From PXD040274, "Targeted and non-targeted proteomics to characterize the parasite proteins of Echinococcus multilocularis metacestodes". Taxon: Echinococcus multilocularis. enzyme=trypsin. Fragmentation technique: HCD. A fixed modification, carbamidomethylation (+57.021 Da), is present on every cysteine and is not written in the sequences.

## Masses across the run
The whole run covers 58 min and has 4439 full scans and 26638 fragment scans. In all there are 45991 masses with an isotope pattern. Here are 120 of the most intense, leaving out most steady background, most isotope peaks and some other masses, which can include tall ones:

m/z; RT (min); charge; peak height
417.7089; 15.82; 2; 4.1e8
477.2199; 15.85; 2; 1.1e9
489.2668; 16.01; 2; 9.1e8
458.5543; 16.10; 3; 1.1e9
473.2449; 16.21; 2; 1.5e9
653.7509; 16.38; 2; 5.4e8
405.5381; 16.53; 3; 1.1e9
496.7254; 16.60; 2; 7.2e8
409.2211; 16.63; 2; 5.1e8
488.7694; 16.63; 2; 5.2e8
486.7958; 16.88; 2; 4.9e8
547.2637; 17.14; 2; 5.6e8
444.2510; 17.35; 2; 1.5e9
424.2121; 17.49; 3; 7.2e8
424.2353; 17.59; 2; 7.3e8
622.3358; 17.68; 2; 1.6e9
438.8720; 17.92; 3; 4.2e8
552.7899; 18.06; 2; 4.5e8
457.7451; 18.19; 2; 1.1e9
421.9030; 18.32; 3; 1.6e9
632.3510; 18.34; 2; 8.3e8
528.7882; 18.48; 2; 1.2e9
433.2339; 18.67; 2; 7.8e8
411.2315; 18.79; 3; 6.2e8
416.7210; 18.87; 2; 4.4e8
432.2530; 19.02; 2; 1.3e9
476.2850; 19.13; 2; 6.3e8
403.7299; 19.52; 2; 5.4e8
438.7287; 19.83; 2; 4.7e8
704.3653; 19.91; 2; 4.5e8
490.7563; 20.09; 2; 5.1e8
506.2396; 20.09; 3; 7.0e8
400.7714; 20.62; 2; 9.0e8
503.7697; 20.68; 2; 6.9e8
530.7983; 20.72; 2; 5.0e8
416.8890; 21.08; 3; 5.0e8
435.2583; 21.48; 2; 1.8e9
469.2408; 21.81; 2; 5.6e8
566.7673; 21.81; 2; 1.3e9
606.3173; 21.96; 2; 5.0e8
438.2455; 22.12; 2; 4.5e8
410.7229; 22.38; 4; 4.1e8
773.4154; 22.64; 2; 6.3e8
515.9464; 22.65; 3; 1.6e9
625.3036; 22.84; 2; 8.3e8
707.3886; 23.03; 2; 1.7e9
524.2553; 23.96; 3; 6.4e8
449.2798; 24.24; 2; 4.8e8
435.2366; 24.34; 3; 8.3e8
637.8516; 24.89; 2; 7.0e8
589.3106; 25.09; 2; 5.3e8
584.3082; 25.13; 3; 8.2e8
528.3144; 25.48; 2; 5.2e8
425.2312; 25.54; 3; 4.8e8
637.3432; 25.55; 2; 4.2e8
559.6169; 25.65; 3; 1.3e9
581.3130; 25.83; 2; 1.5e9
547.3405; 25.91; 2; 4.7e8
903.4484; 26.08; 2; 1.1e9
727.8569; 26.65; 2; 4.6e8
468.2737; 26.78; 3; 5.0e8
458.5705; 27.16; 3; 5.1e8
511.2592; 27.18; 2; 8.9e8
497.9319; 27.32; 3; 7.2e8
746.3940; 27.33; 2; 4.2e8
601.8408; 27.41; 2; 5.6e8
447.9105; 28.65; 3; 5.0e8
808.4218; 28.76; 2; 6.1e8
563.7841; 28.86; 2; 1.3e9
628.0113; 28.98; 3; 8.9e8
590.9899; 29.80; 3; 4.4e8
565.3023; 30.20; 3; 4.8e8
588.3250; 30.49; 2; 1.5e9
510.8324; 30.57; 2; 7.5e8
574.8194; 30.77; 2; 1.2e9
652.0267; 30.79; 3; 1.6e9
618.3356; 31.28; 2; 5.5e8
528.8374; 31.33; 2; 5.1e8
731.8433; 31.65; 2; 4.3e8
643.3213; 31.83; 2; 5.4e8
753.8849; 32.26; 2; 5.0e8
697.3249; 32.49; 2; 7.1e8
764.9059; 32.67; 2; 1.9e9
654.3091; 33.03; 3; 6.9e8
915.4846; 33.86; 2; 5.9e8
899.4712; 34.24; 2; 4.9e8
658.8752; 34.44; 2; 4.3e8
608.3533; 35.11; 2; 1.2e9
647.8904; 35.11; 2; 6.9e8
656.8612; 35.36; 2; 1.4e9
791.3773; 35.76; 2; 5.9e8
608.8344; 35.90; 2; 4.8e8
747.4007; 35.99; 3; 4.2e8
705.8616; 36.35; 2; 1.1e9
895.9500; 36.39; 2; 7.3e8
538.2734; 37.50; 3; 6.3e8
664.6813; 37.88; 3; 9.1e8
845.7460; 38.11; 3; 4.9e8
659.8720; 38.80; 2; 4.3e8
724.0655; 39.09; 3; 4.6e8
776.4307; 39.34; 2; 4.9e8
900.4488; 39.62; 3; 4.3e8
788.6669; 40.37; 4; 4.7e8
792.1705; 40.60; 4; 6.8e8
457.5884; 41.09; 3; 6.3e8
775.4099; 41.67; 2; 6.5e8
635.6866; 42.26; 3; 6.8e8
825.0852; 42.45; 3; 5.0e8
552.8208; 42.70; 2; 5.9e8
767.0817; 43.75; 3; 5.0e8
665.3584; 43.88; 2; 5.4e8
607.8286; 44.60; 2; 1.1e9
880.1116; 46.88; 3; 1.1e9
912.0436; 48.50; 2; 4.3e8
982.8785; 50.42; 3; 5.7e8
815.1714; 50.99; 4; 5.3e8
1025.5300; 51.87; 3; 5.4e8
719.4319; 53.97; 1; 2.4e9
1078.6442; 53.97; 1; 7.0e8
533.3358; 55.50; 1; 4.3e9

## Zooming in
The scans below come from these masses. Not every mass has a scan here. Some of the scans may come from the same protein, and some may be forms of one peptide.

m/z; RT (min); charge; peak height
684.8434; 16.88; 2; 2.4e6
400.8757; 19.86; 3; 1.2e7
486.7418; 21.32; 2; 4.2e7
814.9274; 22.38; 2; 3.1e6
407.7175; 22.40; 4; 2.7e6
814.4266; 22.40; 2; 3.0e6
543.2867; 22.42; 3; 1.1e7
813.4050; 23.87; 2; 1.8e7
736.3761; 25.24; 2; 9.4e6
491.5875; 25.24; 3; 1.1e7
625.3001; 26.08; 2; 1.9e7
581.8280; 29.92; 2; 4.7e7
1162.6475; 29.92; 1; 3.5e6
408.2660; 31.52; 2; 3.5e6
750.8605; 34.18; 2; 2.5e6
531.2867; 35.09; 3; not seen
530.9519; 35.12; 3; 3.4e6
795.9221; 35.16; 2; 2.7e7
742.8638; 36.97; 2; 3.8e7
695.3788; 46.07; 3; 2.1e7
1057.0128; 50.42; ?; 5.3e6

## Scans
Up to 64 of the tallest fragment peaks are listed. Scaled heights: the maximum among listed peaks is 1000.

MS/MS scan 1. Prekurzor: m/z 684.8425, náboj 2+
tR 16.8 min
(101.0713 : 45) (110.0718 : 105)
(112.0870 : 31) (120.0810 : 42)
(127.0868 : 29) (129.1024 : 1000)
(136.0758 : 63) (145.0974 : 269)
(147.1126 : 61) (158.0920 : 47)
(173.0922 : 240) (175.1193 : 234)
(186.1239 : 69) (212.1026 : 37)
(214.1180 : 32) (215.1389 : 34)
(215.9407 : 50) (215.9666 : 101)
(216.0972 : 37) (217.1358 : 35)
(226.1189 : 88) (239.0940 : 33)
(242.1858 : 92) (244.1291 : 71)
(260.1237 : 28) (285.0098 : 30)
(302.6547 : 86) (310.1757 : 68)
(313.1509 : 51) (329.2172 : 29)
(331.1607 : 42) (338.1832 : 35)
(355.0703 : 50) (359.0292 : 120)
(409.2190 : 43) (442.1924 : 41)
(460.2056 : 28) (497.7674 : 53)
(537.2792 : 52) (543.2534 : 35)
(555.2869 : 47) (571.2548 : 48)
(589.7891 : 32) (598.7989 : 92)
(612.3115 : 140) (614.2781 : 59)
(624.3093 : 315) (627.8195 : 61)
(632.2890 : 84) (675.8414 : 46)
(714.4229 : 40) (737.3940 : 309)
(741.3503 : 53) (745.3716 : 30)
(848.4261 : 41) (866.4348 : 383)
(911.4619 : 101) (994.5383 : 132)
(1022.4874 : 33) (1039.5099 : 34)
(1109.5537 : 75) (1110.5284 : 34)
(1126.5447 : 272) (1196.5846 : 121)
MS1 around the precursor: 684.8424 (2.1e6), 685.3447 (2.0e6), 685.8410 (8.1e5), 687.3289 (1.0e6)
Fragment matches: imm(Q) = 101.07; imm(R-NH3) = 112.09; imm(Y) = 136.08; a2 = 145.10; y1-NH3 = 158.09; b2 = 173.09; y1 = 175.12; SQ internal = 216.10; DK internal = 244.13; b3 = 260.12; SDK-H2O internal = 313.15; SDK internal = 331.16; y2 = 338.18; y3 = 409.22; SDKE internal = 460.21; y8++ = 497.77; y4 = 537.28; y9++ = 555.29; y10-H2O++ = 589.79; y10++ = 598.80; b6-H2O = 614.28; y5 = 624.31; b6 = 632.29; precursor-H2O++ = 675.84; y6 = 737.39; b7 = 745.37; y7-H2O = 848.43; y7 = 866.43; y8 = 994.54; y9 = 1109.55; y10 = 1196.58
Putative IDs:
1) TASDKEISQAYR: confident
Source protein: DnaJ Hsp40 subfamily C member (EmuJ_000121600, A0A087VYZ2)

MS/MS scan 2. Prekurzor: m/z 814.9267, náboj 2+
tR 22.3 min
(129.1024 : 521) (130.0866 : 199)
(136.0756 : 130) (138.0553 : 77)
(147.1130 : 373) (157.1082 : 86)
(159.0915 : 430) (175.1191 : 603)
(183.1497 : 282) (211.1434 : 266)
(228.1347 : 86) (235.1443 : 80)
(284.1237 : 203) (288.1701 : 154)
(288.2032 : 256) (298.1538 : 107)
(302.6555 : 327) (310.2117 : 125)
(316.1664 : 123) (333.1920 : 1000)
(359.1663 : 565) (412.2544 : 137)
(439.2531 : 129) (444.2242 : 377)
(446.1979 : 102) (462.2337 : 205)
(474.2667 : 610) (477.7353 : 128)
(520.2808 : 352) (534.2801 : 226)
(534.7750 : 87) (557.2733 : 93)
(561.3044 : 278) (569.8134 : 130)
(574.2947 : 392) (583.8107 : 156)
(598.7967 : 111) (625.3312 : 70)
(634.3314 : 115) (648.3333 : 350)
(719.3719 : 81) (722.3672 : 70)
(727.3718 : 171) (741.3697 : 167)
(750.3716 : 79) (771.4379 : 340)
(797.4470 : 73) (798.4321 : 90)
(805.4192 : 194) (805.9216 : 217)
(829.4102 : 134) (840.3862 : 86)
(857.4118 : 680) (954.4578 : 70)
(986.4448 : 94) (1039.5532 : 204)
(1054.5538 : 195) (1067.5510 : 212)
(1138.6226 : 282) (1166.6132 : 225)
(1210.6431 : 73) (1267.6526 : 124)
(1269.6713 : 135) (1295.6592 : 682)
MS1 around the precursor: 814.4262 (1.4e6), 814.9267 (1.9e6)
Fragment matches: y1-H2O = 129.10; y1-NH3 = 130.09; y1 = 147.11; imm(W) = 159.09; PI-CO internal = 183.15; PI internal = 211.14; PGE internal = 284.12; PIV internal = 310.21; y2-NH3 = 316.17; y2 = 333.19; b3 = 359.17; EPIV internal = 439.25; y3-H2O = 444.22; b4 = 446.20; y3 = 462.23; b9++ = 477.74; b10++ = 534.28; b5-NH3 = 557.27; y4 = 561.30; b5 = 574.29; b11++ = 583.81; PIVEW internal = 625.33; b12++ = 648.33; y13-H2O++ = 727.37; b13++ = 741.37; y6 = 771.44; precursor-H2O++ = 805.42; precursor-H2O++ 13C = 805.92; a8 = 829.41; b8-NH3 = 840.39; b8 = 857.41; b9 = 954.46; a10 = 1039.55; y9 = 1054.55; b10 = 1067.55; a11 = 1138.62; b11 = 1166.61; y11 = 1269.67; b12 = 1295.66
Putative IDs:
1) RSDSKPGEPIVEWK picked at isotope +1: confident
Source protein: Proteasome subunit alpha type (EmuJ_000682300, A0A068Y446)

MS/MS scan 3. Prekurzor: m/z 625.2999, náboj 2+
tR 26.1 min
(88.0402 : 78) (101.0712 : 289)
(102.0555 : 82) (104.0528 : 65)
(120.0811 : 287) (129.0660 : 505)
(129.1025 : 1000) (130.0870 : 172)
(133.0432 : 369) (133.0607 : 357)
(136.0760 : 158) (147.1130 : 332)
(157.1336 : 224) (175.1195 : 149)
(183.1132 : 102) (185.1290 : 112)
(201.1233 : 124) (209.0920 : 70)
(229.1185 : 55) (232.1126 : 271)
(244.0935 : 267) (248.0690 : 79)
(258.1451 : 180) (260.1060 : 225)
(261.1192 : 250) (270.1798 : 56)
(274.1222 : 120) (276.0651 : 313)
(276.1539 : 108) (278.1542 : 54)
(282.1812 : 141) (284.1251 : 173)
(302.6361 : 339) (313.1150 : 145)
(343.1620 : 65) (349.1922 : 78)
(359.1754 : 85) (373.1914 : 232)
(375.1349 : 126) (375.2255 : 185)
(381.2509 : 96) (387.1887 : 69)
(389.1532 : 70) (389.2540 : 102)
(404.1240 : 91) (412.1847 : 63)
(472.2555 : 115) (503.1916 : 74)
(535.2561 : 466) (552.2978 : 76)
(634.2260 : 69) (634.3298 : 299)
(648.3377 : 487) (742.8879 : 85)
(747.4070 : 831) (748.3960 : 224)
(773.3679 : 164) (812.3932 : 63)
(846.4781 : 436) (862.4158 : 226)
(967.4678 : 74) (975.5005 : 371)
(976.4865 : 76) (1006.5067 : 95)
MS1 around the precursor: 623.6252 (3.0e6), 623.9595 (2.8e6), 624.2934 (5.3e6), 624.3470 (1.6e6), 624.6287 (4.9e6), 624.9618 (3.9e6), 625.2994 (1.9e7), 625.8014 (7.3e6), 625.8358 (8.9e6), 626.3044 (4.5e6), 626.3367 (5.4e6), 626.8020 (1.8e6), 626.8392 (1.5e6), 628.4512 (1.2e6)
Fragment matches: imm(D) = 88.04; a2 = 101.07; imm(E) = 102.06; b2 = 129.07; y1-H2O = 129.10; y1-NH3 = 130.09; imm(C(cam)) = 133.04; y1 = 147.11; b3 = 244.09; y2-H2O = 258.15; y2 = 276.15; CVV internal = 359.18; VLC internal = 373.19; DCV internal = 375.13; y3 = 375.23; b4 = 404.12; CVVL internal = 472.26; b5 = 503.19; y4 = 535.26; y5 = 648.34; y6 = 747.41; y7 = 846.48; y8 = 1006.51
Putative IDs:
1) GADCVVLCVEK: confident
Source protein: Proteasome subunit alpha type (EmuJ_000682300, A0A068Y446)
Likely co-fragmented peptide: FKLNNPTGGFR (2+, m/z 625.84): y1 = 175.12; b3 = 389.25; y6 = 634.33; y8 = 862.42; y9 = 975.50

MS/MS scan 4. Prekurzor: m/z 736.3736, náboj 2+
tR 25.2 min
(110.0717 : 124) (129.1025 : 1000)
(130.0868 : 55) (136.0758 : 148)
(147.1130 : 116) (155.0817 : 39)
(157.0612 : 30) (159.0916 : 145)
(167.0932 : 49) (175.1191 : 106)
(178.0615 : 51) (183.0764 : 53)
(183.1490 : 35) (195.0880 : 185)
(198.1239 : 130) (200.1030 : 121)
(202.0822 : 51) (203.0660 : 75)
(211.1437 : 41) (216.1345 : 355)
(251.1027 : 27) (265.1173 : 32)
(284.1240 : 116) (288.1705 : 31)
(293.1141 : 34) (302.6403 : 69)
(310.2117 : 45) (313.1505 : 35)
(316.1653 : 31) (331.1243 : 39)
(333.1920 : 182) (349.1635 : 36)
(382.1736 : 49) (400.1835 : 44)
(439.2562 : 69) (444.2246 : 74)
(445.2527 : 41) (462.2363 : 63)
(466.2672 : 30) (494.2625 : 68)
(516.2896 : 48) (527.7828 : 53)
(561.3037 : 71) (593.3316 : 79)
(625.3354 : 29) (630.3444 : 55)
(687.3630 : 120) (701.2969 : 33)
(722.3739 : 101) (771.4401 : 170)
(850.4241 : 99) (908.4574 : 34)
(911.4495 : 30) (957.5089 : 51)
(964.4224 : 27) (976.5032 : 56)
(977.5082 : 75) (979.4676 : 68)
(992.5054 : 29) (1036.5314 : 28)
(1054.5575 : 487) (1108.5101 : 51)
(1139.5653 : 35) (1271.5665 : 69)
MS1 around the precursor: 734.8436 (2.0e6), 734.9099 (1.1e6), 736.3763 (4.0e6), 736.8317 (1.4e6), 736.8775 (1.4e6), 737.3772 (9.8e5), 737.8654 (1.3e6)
Fragment matches: y1-H2O = 129.10; y1-NH3 = 130.09; y1 = 147.11; imm(W) = 159.09; b2 = 203.07; PGE internal = 284.12; PIV internal = 310.21; y2-NH3 = 316.17; y2 = 333.19; b4-H2O = 400.18; EPIV internal = 439.26; y3-H2O = 444.22; y3 = 462.24; PGEPI internal = 494.26; y9++ = 527.78; y4 = 561.30; PGEPIV internal = 593.33; PIVEW internal = 625.34; y6 = 771.44; b9 = 911.45; y8 = 957.51; b10-H2O = 992.51; y9 = 1054.56; b11 = 1139.57
Putative IDs:
1) SDSKPGEPIVEWK: confident
Source protein: Proteasome subunit alpha type (EmuJ_000682300, A0A068Y446)

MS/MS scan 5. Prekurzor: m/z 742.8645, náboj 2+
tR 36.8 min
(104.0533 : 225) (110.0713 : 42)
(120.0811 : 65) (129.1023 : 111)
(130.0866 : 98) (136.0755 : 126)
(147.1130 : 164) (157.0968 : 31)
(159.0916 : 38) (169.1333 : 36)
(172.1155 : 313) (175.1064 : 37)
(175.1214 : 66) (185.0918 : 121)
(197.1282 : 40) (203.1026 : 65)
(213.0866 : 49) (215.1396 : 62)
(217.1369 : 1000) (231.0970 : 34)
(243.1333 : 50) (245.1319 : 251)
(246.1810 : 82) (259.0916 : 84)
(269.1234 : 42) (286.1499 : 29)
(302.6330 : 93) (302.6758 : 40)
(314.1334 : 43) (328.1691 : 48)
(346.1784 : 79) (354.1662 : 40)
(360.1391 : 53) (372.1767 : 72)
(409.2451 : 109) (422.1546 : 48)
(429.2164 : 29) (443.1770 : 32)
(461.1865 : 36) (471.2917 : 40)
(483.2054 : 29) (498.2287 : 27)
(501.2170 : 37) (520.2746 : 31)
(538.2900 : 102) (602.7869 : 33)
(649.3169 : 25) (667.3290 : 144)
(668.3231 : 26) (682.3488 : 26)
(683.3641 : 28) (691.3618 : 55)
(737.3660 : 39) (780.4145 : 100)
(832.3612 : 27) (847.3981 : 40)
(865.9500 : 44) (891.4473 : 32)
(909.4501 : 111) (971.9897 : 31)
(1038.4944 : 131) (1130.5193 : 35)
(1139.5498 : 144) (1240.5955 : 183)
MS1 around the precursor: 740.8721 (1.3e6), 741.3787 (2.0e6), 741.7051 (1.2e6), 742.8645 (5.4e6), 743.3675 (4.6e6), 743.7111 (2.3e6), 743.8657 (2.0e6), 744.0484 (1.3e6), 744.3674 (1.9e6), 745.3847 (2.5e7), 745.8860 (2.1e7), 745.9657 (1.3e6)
Fragment matches: imm(M) = 104.05; y1-H2O = 129.10; y1-NH3 = 130.09; imm(Y) = 136.08; y1 = 147.11; TT-CO internal = 175.11; TT-H2O internal = 185.09; LT-H2O internal = 197.13; TT internal = 203.10; TE-H2O internal = 213.09; LT internal = 215.14; a2 = 217.14; TE internal = 231.10; EI internal = 243.13; b2 = 245.13; y2 = 246.18; EE internal = 259.09; b3-H2O = 328.17; b3 = 346.18; EEI-H2O internal = 354.17; TEE internal = 360.14; EEI internal = 372.18; y3 = 409.25; EEY internal = 422.15; b4-H2O = 429.22; TTEE internal = 461.19; EEIE internal = 501.22; y4-H2O = 520.27; y4 = 538.29; y5-H2O = 649.32; y5 = 667.33; y6 = 780.41; y7-H2O = 891.45; y7 = 909.45; y8 = 1038.49; y9 = 1139.55; y10 = 1240.60
Putative IDs:
1) MLTTEEIEEYVK: confident
Source protein: Proteasome subunit alpha type (EmuJ_000682300, A0A068Y446)

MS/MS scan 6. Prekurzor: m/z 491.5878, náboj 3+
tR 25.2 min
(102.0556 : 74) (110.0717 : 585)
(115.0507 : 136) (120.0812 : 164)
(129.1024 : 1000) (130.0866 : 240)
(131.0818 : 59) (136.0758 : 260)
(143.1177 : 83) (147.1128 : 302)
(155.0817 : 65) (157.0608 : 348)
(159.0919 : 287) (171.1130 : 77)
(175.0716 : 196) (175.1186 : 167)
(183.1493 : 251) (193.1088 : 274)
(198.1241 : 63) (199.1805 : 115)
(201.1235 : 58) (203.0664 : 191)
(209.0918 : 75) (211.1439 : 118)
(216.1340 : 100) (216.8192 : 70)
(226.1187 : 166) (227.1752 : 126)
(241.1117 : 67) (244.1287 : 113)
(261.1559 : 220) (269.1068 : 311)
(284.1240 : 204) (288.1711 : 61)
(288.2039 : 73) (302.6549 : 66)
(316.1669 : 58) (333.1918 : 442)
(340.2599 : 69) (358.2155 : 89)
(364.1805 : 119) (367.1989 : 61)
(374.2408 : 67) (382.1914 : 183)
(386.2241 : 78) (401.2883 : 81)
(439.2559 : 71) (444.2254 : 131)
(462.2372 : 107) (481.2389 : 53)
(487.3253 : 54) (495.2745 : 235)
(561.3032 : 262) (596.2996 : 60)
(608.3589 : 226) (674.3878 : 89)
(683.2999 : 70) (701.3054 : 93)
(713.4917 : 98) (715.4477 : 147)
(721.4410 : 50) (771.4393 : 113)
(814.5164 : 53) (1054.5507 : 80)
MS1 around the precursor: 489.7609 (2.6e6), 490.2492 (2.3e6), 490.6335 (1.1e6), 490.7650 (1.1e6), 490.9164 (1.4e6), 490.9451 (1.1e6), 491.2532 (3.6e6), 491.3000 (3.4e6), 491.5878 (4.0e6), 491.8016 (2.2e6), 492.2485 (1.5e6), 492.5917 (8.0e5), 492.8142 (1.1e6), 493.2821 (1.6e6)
Fragment matches: imm(E) = 102.06; y1-H2O = 129.10; y1-NH3 = 130.09; y1 = 147.11; imm(W) = 159.09; a2 = 175.07; b2 = 203.07; PGE internal = 284.12; y2-NH3 = 316.17; y2 = 333.19; y6++ = 386.22; EPIV internal = 439.26; y3-H2O = 444.23; y3 = 462.24; y4 = 561.30; y5 = 674.39; b7-H2O = 683.30; b7 = 701.31; y6 = 771.44; y9 = 1054.55
Putative IDs:
1) SDSKPGEPIVEWK picked at isotope +1: confident
Source protein: Proteasome subunit alpha type (EmuJ_000682300, A0A068Y446)

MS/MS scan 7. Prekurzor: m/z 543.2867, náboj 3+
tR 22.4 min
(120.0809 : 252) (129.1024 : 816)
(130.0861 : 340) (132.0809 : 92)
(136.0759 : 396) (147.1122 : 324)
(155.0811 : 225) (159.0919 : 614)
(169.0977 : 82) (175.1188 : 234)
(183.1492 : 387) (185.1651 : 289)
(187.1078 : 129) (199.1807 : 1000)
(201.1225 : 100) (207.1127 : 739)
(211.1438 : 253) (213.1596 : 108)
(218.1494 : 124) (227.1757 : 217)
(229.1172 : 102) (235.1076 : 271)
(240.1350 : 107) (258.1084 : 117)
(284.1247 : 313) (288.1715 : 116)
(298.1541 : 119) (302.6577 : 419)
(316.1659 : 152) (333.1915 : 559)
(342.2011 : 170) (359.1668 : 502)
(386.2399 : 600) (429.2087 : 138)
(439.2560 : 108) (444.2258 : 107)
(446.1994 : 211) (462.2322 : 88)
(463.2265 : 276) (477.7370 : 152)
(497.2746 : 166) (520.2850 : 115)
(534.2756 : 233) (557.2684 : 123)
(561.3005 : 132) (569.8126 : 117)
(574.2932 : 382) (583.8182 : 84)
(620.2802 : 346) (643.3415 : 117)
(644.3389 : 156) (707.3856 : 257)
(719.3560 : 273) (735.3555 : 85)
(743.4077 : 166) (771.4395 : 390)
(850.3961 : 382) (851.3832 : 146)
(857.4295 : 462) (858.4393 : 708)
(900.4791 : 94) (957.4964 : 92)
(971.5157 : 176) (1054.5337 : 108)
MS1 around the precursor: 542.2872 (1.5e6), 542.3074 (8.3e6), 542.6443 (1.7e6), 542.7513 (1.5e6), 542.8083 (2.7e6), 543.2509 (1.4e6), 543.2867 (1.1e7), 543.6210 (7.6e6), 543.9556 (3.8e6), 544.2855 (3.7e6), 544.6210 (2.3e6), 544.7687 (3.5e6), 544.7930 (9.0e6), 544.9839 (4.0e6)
Against scan 4, the neutral mass is about 156.11 Da heavier. Recurring here: scan 4's y1, y2, y3, y4, y6 and y8. Moved by the same mass: that scan's b2 to 359.17 (b3 here).
Fragment matches: y1-H2O = 129.10; y1-NH3 = 130.09; y1 = 147.11; imm(W) = 159.09; PGE internal = 284.12; y2-NH3 = 316.17; y2 = 333.19; IVE internal = 342.20; b3 = 359.17; b8++ = 429.21; EPIV internal = 439.26; y3-H2O = 444.23; b4 = 446.20; y3 = 462.23; b9++ = 477.74; b10++ = 534.28; b5-NH3 = 557.27; y4 = 561.30; b5 = 574.29; b11++ = 583.82; y6 = 771.44; y7 = 900.48; y8 = 957.50
Putative IDs:
1) RSDSKPGEPIVEWK: confident
Source protein: Proteasome subunit alpha type (EmuJ_000682300, A0A068Y446)

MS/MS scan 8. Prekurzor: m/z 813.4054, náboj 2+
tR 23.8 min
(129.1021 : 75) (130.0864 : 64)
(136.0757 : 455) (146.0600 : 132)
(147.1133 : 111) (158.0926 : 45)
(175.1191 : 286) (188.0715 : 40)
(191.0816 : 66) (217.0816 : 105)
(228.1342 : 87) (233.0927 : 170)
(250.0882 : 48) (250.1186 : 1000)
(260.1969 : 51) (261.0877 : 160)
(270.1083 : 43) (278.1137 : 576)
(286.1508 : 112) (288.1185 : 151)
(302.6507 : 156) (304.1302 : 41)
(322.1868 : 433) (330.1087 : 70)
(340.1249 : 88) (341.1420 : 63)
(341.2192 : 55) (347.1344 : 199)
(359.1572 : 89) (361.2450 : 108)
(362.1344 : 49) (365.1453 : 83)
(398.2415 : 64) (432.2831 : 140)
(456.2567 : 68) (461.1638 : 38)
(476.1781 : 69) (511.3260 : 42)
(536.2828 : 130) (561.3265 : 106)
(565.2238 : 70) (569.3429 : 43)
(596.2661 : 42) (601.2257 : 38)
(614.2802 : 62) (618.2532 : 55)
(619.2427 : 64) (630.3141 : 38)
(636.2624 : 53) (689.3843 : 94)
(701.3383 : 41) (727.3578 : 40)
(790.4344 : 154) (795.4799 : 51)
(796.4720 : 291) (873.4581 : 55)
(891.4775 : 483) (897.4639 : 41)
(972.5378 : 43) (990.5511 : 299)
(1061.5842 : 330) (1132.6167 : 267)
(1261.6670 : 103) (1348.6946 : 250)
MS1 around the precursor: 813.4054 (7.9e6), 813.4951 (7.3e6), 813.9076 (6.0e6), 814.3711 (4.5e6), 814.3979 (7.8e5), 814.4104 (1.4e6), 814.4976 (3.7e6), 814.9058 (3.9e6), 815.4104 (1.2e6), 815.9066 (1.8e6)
Fragment matches: y1-H2O = 129.10; y1-NH3 = 130.09; imm(Y) = 136.08; y1 = 147.11; SE internal = 217.08; a2 = 250.12; y2 = 260.20; b2-NH3 = 261.09; SEA-H2O internal = 270.11; b2 = 278.11; SEA internal = 288.12; b3-H2O = 347.13; TQE internal = 359.16; y3 = 361.25; b3 = 365.15; y4 = 432.28; b4-H2O = 476.18; y5 = 561.33; b5 = 565.22; b6-H2O = 618.25; b6-NH3 = 619.24; b6 = 636.26; y6 = 689.38; y7 = 790.43; y8 = 891.48; y9-H2O = 972.54; y9 = 990.55; y10 = 1061.58; y11 = 1132.62; y12 = 1261.67; y13 = 1348.69
Putative IDs:
1) NYSEAAVTTQEATIK: confident
Source protein: Proteasome subunit alpha type (EmuJ_000682300, A0A068Y446)

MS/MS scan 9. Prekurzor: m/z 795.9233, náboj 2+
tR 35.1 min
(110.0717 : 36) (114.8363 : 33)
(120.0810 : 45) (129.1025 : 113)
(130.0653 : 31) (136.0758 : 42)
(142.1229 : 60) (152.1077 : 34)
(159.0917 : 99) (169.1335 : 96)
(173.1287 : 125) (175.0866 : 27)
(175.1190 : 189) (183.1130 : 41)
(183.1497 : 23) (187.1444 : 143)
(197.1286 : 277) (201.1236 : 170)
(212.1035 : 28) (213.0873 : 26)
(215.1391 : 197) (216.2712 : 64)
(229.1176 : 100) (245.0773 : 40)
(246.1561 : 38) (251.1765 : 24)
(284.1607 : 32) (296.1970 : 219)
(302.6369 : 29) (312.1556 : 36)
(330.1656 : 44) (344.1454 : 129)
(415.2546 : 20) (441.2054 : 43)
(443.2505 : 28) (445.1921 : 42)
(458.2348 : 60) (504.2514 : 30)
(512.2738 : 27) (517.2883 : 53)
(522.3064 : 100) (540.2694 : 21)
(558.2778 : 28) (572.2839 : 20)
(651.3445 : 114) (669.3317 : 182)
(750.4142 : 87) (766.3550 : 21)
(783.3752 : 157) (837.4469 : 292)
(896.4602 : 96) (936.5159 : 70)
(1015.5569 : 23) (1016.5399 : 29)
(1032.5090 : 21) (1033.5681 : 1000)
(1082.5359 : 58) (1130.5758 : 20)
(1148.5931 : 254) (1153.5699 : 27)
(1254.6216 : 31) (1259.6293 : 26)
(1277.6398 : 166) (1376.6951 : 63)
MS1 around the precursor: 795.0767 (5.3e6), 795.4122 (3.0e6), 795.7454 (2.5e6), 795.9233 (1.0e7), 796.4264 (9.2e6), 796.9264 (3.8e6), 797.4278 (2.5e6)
Fragment matches: imm(Y) = 136.08; TV-CO internal = 173.13; y1 = 175.12; TV-H2O internal = 183.11; a2 = 187.14; b2-H2O = 197.13; TV internal = 201.12; DP internal = 213.09; b2 = 215.14; VE internal = 229.12; ED internal = 245.08; y2 = 246.16; PVS internal = 284.16; b3-H2O = 296.20; DPV internal = 312.16; TVE internal = 330.17; VED internal = 344.15; a4 = 415.25; b4 = 443.25; TVED internal = 445.19; PVSVE internal = 512.27; y9++ = 517.29; y4 = 522.31; b5-H2O = 540.27; b5 = 558.28; y5 = 651.34; y6 = 750.41; y7 = 837.45; y8 = 936.52; y9-H2O = 1015.56; y9-NH3 = 1016.54; y9 = 1033.57; y10-H2O = 1130.58; y10 = 1148.59; y11-H2O = 1259.63; y11 = 1277.64; y12 = 1376.70
Putative IDs:
1) LTVEDPVSVEYIAR: confident
Source protein: Proteasome subunit alpha type (EmuJ_000682300, A0A068Y446)
Likely co-fragmented peptide: KVCDKLQSGITAWLNPNPADR (3+, m/z 795.08): y4 = 458.23; y6 = 669.33; y7 = 783.38; y8 = 896.46; y9 = 1082.54; y10 = 1153.57; y11 = 1254.62

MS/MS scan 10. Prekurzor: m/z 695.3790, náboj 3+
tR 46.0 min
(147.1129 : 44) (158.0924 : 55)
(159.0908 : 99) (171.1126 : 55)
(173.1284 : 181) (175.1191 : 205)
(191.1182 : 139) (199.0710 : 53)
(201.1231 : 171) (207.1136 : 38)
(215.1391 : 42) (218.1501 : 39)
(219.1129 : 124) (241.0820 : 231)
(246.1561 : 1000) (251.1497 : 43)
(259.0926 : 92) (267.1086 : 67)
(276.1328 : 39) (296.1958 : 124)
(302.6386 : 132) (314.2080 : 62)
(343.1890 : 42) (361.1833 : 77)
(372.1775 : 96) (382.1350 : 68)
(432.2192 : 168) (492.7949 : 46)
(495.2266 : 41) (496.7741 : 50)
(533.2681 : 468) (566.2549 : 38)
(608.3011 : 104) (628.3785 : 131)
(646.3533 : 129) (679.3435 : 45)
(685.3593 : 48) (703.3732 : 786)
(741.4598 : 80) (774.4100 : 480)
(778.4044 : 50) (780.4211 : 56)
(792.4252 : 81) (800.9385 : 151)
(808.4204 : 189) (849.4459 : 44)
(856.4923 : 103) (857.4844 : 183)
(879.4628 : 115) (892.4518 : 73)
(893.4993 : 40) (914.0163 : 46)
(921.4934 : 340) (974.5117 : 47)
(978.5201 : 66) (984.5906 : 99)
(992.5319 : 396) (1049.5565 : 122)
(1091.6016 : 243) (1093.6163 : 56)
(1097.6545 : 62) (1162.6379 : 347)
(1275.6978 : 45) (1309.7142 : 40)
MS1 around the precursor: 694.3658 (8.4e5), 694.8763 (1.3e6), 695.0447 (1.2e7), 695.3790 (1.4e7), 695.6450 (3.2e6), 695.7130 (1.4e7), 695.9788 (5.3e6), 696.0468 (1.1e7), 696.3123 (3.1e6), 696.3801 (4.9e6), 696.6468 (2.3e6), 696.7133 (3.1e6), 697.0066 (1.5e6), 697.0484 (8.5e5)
Fragment matches: y1-NH3 = 158.09; AV internal = 171.11; a2 = 173.13; y1 = 175.12; AF-CO internal = 191.12; b2 = 201.12; LT internal = 215.14; AF internal = 219.11; y2 = 246.16; HI internal = 251.15; EH internal = 267.11; FAG internal = 276.13; b3-H2O = 296.20; b3 = 314.21; y7-H2O++ = 343.19; y3 = 361.18; DEH internal = 382.14; y4 = 432.22; b9++ = 496.77; y5 = 533.27; y6 = 646.35; y7-H2O = 685.36; y7 = 703.37; y8 = 774.41; a7 = 780.42; b7 = 808.42; b9 = 992.53; b10 = 1091.60; b11 = 1162.64; y13 = 1275.70; b12 = 1309.71
Putative IDs:
1) ISLLDEHIAVAFAGLTADAR picked at isotope +1: confident
Source protein: Proteasome subunit alpha type (EmuJ_000682300, A0A068Y446)

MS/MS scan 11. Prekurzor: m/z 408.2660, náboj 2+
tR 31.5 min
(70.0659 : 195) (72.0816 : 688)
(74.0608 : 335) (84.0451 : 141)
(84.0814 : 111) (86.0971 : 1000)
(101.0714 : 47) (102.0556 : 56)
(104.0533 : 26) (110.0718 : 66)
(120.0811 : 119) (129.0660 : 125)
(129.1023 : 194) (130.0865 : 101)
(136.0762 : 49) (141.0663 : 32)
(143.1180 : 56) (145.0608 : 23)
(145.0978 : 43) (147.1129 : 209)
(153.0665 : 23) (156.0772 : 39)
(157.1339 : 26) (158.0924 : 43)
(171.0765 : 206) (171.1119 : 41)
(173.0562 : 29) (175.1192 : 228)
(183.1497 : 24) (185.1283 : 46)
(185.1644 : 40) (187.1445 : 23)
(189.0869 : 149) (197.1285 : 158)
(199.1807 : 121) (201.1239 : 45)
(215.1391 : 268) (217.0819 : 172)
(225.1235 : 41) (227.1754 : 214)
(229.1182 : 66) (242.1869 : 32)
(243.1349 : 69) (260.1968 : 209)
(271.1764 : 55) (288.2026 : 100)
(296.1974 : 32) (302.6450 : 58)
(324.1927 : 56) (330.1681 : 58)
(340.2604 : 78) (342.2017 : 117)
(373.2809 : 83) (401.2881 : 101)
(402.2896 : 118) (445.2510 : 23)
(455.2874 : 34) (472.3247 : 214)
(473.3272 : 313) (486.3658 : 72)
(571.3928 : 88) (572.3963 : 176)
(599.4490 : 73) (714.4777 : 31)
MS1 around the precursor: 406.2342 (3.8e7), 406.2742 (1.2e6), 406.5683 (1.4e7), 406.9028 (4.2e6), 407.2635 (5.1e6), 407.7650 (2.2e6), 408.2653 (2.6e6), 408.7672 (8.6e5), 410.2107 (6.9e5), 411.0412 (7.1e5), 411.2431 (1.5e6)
Fragment matches: a1 = 74.06; imm(K-NH3) = 84.08; imm(L/I) = 86.10; y1-H2O = 129.10; y1-NH3 = 130.09; y1 = 147.11; a2 = 189.09; b2 = 217.08; y2-H2O = 242.19; y2 = 260.20; b3 = 330.17; LLI internal = 340.26; y3 = 373.28; DLLI internal = 455.29; y4 = 486.37; y5 = 599.45; y6 = 714.48
Putative IDs:
1) TDLLILK: fairly confident
Source protein: DnaJ Hsp40 subfamily C member (EmuJ_000121600, A0A087VYZ2)
Likely co-fragmented peptide: ELVALLR (2+, m/z 407.26): y1 = 175.12; b2 = 243.13; y2 = 288.20; b3 = 342.20; y3 = 401.29; y4 = 472.32; y5 = 571.39

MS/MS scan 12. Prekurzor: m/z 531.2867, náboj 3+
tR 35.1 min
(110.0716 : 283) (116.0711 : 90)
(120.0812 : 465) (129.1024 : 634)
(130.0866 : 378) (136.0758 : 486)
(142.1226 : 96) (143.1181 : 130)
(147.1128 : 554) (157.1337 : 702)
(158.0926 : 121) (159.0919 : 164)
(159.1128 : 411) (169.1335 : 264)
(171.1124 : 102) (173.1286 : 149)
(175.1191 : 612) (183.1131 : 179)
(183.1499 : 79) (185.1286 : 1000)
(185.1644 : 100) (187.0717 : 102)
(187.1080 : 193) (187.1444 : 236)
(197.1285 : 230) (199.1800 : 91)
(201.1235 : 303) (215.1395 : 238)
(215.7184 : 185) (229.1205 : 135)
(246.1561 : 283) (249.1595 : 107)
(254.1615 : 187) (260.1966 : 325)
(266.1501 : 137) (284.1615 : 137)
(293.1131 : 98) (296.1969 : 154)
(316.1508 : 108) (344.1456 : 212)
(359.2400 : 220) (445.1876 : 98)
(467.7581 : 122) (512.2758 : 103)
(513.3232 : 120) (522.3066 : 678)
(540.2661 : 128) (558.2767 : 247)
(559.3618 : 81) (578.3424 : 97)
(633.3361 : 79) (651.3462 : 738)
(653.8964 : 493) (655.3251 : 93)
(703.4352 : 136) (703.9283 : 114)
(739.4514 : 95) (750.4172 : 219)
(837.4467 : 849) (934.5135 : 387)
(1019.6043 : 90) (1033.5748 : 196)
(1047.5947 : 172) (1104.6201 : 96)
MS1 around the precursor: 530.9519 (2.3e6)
Fragment matches: imm(Y) = 136.08; y1-NH3 = 158.09; y1 = 175.12; a2 = 187.14; b2-H2O = 197.13; b2 = 215.14; y2 = 246.16; PVS-H2O internal = 266.15; PVS internal = 284.16; b3-H2O = 296.20; SVE internal = 316.15; VED internal = 344.15; y3 = 359.24; y4 = 522.31; b5-H2O = 540.27; b5 = 558.28; y5-H2O = 633.34; y5 = 651.35; b6 = 655.33; y6 = 750.42; y7 = 837.45; y9 = 1033.57
Putative IDs:
1) LTVEDPVSVEYIAR picked at isotope +1: confident
Source protein: Proteasome subunit alpha type (EmuJ_000682300, A0A068Y446)

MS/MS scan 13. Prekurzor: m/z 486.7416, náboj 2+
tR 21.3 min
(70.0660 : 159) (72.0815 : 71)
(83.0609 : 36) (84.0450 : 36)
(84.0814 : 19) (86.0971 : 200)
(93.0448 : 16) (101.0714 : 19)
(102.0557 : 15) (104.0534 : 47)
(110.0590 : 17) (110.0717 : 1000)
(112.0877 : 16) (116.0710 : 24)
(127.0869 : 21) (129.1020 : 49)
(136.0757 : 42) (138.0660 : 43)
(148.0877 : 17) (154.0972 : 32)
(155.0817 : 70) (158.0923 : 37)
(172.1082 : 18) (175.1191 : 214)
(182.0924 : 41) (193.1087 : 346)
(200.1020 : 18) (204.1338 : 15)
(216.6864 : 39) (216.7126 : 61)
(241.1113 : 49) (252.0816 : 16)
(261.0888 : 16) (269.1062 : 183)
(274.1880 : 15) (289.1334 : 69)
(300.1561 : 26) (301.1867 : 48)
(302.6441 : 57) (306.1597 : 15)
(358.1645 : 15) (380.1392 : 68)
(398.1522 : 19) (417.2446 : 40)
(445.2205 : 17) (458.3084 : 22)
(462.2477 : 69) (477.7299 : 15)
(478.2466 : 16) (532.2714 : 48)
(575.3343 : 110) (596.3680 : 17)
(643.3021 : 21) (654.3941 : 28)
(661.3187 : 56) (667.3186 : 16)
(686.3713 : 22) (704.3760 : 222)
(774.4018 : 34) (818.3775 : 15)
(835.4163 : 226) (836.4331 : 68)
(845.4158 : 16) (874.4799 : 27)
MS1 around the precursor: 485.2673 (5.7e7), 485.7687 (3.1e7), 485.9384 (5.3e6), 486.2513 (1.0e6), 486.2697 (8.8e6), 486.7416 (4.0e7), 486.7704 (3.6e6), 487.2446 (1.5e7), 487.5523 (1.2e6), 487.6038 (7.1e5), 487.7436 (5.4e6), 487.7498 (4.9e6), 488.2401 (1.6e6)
Fragment matches: imm(V) = 72.08; imm(E-H2O) = 84.05; imm(L/I) = 86.10; imm(E) = 102.06; imm(M) = 104.05; imm(H) = 110.07; imm(R-NH3) = 112.09; y1-NH3 = 158.09; y1 = 175.12; a2 = 241.11; ME internal = 261.09; b2 = 269.11; y2-NH3 = 289.13; ELG internal = 300.16; y2 = 306.16; b3-H2O = 380.14; b3 = 398.15; y4-NH3 = 445.22; y4 = 462.25; y5 = 575.33; b6 = 667.32; y6-H2O = 686.37; y6 = 704.38; y7 = 835.42
Putative IDs:
1) HMELGVMR: confident
Source protein: Proteasome subunit alpha type (EmuJ_000682300, A0A068Y446)

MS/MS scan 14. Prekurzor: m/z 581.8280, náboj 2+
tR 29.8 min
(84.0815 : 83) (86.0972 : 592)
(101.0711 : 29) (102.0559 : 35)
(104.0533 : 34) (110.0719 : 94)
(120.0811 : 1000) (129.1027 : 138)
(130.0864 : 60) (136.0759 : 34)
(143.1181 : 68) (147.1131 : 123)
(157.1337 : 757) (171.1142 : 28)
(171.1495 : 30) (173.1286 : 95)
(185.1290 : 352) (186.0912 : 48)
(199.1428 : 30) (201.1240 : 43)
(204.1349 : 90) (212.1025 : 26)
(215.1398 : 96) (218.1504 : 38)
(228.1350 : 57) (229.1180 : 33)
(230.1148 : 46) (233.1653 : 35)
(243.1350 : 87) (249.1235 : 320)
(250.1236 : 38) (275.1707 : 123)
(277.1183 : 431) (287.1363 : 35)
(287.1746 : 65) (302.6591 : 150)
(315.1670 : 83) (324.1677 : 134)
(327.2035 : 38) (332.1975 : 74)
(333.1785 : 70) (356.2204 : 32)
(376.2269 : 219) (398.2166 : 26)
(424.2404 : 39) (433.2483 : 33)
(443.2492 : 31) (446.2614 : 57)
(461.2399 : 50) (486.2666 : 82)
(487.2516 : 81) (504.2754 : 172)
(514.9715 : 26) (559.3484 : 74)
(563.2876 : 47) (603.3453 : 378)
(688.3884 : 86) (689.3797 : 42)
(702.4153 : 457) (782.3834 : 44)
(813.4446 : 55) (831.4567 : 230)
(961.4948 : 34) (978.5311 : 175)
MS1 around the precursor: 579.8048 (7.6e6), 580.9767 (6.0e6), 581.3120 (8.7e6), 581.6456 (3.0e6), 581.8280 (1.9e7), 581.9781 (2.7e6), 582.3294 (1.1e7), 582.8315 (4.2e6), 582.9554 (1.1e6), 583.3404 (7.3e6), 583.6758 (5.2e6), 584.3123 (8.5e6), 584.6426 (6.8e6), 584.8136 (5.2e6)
Fragment matches: imm(K-NH3) = 84.08; imm(L/I) = 86.10; imm(Q) = 101.07; imm(E) = 102.06; imm(F) = 120.08; y1-H2O = 129.10; y1-NH3 = 130.09; y1 = 147.11; a2 = 157.13; VV-CO internal = 171.15; b2 = 185.13; VV internal = 199.14; y2-NH3 = 201.12; QT-H2O internal = 212.10; y2 = 218.15; VQ internal = 228.14; EV internal = 229.12; QT internal = 230.11; FE-CO internal = 249.12; y3 = 275.17; FE internal = 277.12; QTG internal = 287.14; VVQ internal = 327.20; b3 = 332.20; a4 = 433.25; b4 = 461.24; y5-H2O = 486.27; y5-NH3 = 487.25; y5 = 504.28; y6 = 603.35; y7 = 702.42; y8-H2O = 813.44; y8 = 831.46; y9-NH3 = 961.49; y9 = 978.53
Putative IDs:
1) ALFEVVQTGAK: confident
Source protein: Proteasome subunit alpha type (EmuJ_000682300, A0A068Y446)

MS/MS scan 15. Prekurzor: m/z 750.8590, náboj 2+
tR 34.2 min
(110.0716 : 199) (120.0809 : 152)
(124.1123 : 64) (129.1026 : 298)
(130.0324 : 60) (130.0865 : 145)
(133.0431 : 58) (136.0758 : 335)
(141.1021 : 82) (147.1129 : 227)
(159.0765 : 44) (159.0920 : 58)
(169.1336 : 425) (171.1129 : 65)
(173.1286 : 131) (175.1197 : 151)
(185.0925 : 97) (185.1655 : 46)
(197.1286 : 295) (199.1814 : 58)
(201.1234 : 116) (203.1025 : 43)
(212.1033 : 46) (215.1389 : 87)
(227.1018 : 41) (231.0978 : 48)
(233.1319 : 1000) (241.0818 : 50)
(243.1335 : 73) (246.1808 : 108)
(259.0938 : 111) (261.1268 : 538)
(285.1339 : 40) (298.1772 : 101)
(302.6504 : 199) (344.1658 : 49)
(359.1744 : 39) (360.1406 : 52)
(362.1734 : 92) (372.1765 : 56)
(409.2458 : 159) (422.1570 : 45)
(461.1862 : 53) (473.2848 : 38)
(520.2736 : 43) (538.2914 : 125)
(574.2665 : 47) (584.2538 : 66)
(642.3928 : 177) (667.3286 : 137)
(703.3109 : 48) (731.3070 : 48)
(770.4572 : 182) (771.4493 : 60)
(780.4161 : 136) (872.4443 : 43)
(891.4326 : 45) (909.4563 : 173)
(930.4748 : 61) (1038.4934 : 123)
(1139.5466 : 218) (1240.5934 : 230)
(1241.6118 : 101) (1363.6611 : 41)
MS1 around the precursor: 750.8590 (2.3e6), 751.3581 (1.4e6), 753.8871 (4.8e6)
Compared with scan 5, the neutral mass is about 15.99 Da heavier. Recurring here: that scan's y3, y4, y5, y6, y7, y8, y9 and y10. Moved by the same mass: that scan's b2 to 261.13, b3 to 362.17.
Fragment matches: y1-H2O = 129.10; y1-NH3 = 130.09; imm(Y) = 136.08; y1 = 147.11; TT-H2O internal = 185.09; b2-CH4SO = 197.13; TT internal = 203.10; LT internal = 215.14; TE internal = 231.10; a2 = 233.13; EE-H2O internal = 241.08; EI internal = 243.13; y2 = 246.18; EE internal = 259.09; b2 = 261.13; b3-CH4SO = 298.18; b3-H2O = 344.17; TEE internal = 360.14; b3 = 362.17; EEI internal = 372.18; y3 = 409.25; EEY internal = 422.16; TTEE internal = 461.19; y4-H2O = 520.27; y4 = 538.29; y5 = 667.33; y6 = 780.42; y7 = 909.46; y8 = 1038.49; y9 = 1139.55; y10 = 1240.59
Putative IDs:
1) M(ox)LTTEEIEEYVK: confident
Source protein: Proteasome subunit alpha type (EmuJ_000682300, A0A068Y446)

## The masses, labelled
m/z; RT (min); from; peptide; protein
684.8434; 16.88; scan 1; TASDKEISQAYR; DnaJ Hsp40 subfamily C member (A0A087VYZ2)
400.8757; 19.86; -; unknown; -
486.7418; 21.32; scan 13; HMELGVMR; Proteasome subunit alpha type (A0A068Y446)
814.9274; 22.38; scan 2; RSDSKPGEPIVEWK picked at isotope +1; Proteasome subunit alpha type (A0A068Y446)
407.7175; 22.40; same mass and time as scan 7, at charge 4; RSDSKPGEPIVEWK; Proteasome subunit alpha type (A0A068Y446)
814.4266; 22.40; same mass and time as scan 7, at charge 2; RSDSKPGEPIVEWK; Proteasome subunit alpha type (A0A068Y446)
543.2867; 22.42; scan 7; RSDSKPGEPIVEWK; Proteasome subunit alpha type (A0A068Y446)
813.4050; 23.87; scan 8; NYSEAAVTTQEATIK; Proteasome subunit alpha type (A0A068Y446)
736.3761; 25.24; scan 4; SDSKPGEPIVEWK; Proteasome subunit alpha type (A0A068Y446)
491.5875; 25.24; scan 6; SDSKPGEPIVEWK picked at isotope +1; Proteasome subunit alpha type (A0A068Y446)
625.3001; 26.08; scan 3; GADCVVLCVEK; Proteasome subunit alpha type (A0A068Y446)
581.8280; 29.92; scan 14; ALFEVVQTGAK; Proteasome subunit alpha type (A0A068Y446)
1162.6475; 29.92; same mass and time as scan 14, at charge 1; ALFEVVQTGAK; Proteasome subunit alpha type (A0A068Y446)
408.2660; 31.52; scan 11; TDLLILK; DnaJ Hsp40 subfamily C member (A0A087VYZ2)
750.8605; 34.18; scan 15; M(ox)LTTEEIEEYVK; Proteasome subunit alpha type (A0A068Y446)
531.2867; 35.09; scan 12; LTVEDPVSVEYIAR picked at isotope +1; Proteasome subunit alpha type (A0A068Y446)
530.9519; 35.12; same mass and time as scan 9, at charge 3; LTVEDPVSVEYIAR; Proteasome subunit alpha type (A0A068Y446)
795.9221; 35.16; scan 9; LTVEDPVSVEYIAR; Proteasome subunit alpha type (A0A068Y446)
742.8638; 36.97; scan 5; MLTTEEIEEYVK; Proteasome subunit alpha type (A0A068Y446)
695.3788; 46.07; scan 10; ISLLDEHIAVAFAGLTADAR picked at isotope +1; Proteasome subunit alpha type (A0A068Y446)
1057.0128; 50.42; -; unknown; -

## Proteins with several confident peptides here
- Scans 1 and 11: 2 peptides of DnaJ Hsp40 subfamily C member (EmuJ_000121600, A0A087VYZ2). These scans cover residues 121-127 and 392-403 of its 504 residues.
- Scans 2, 3, 4, 5, 6, 7, 8, 9, 10, 12, 13, 14 and 15: 9 peptides of Proteasome subunit alpha type (EmuJ_000682300, A0A068Y446). These scans cover residues 39-49, 64-83, 98-111, 177-191, 196-214 and 216-241 of its 267 residues.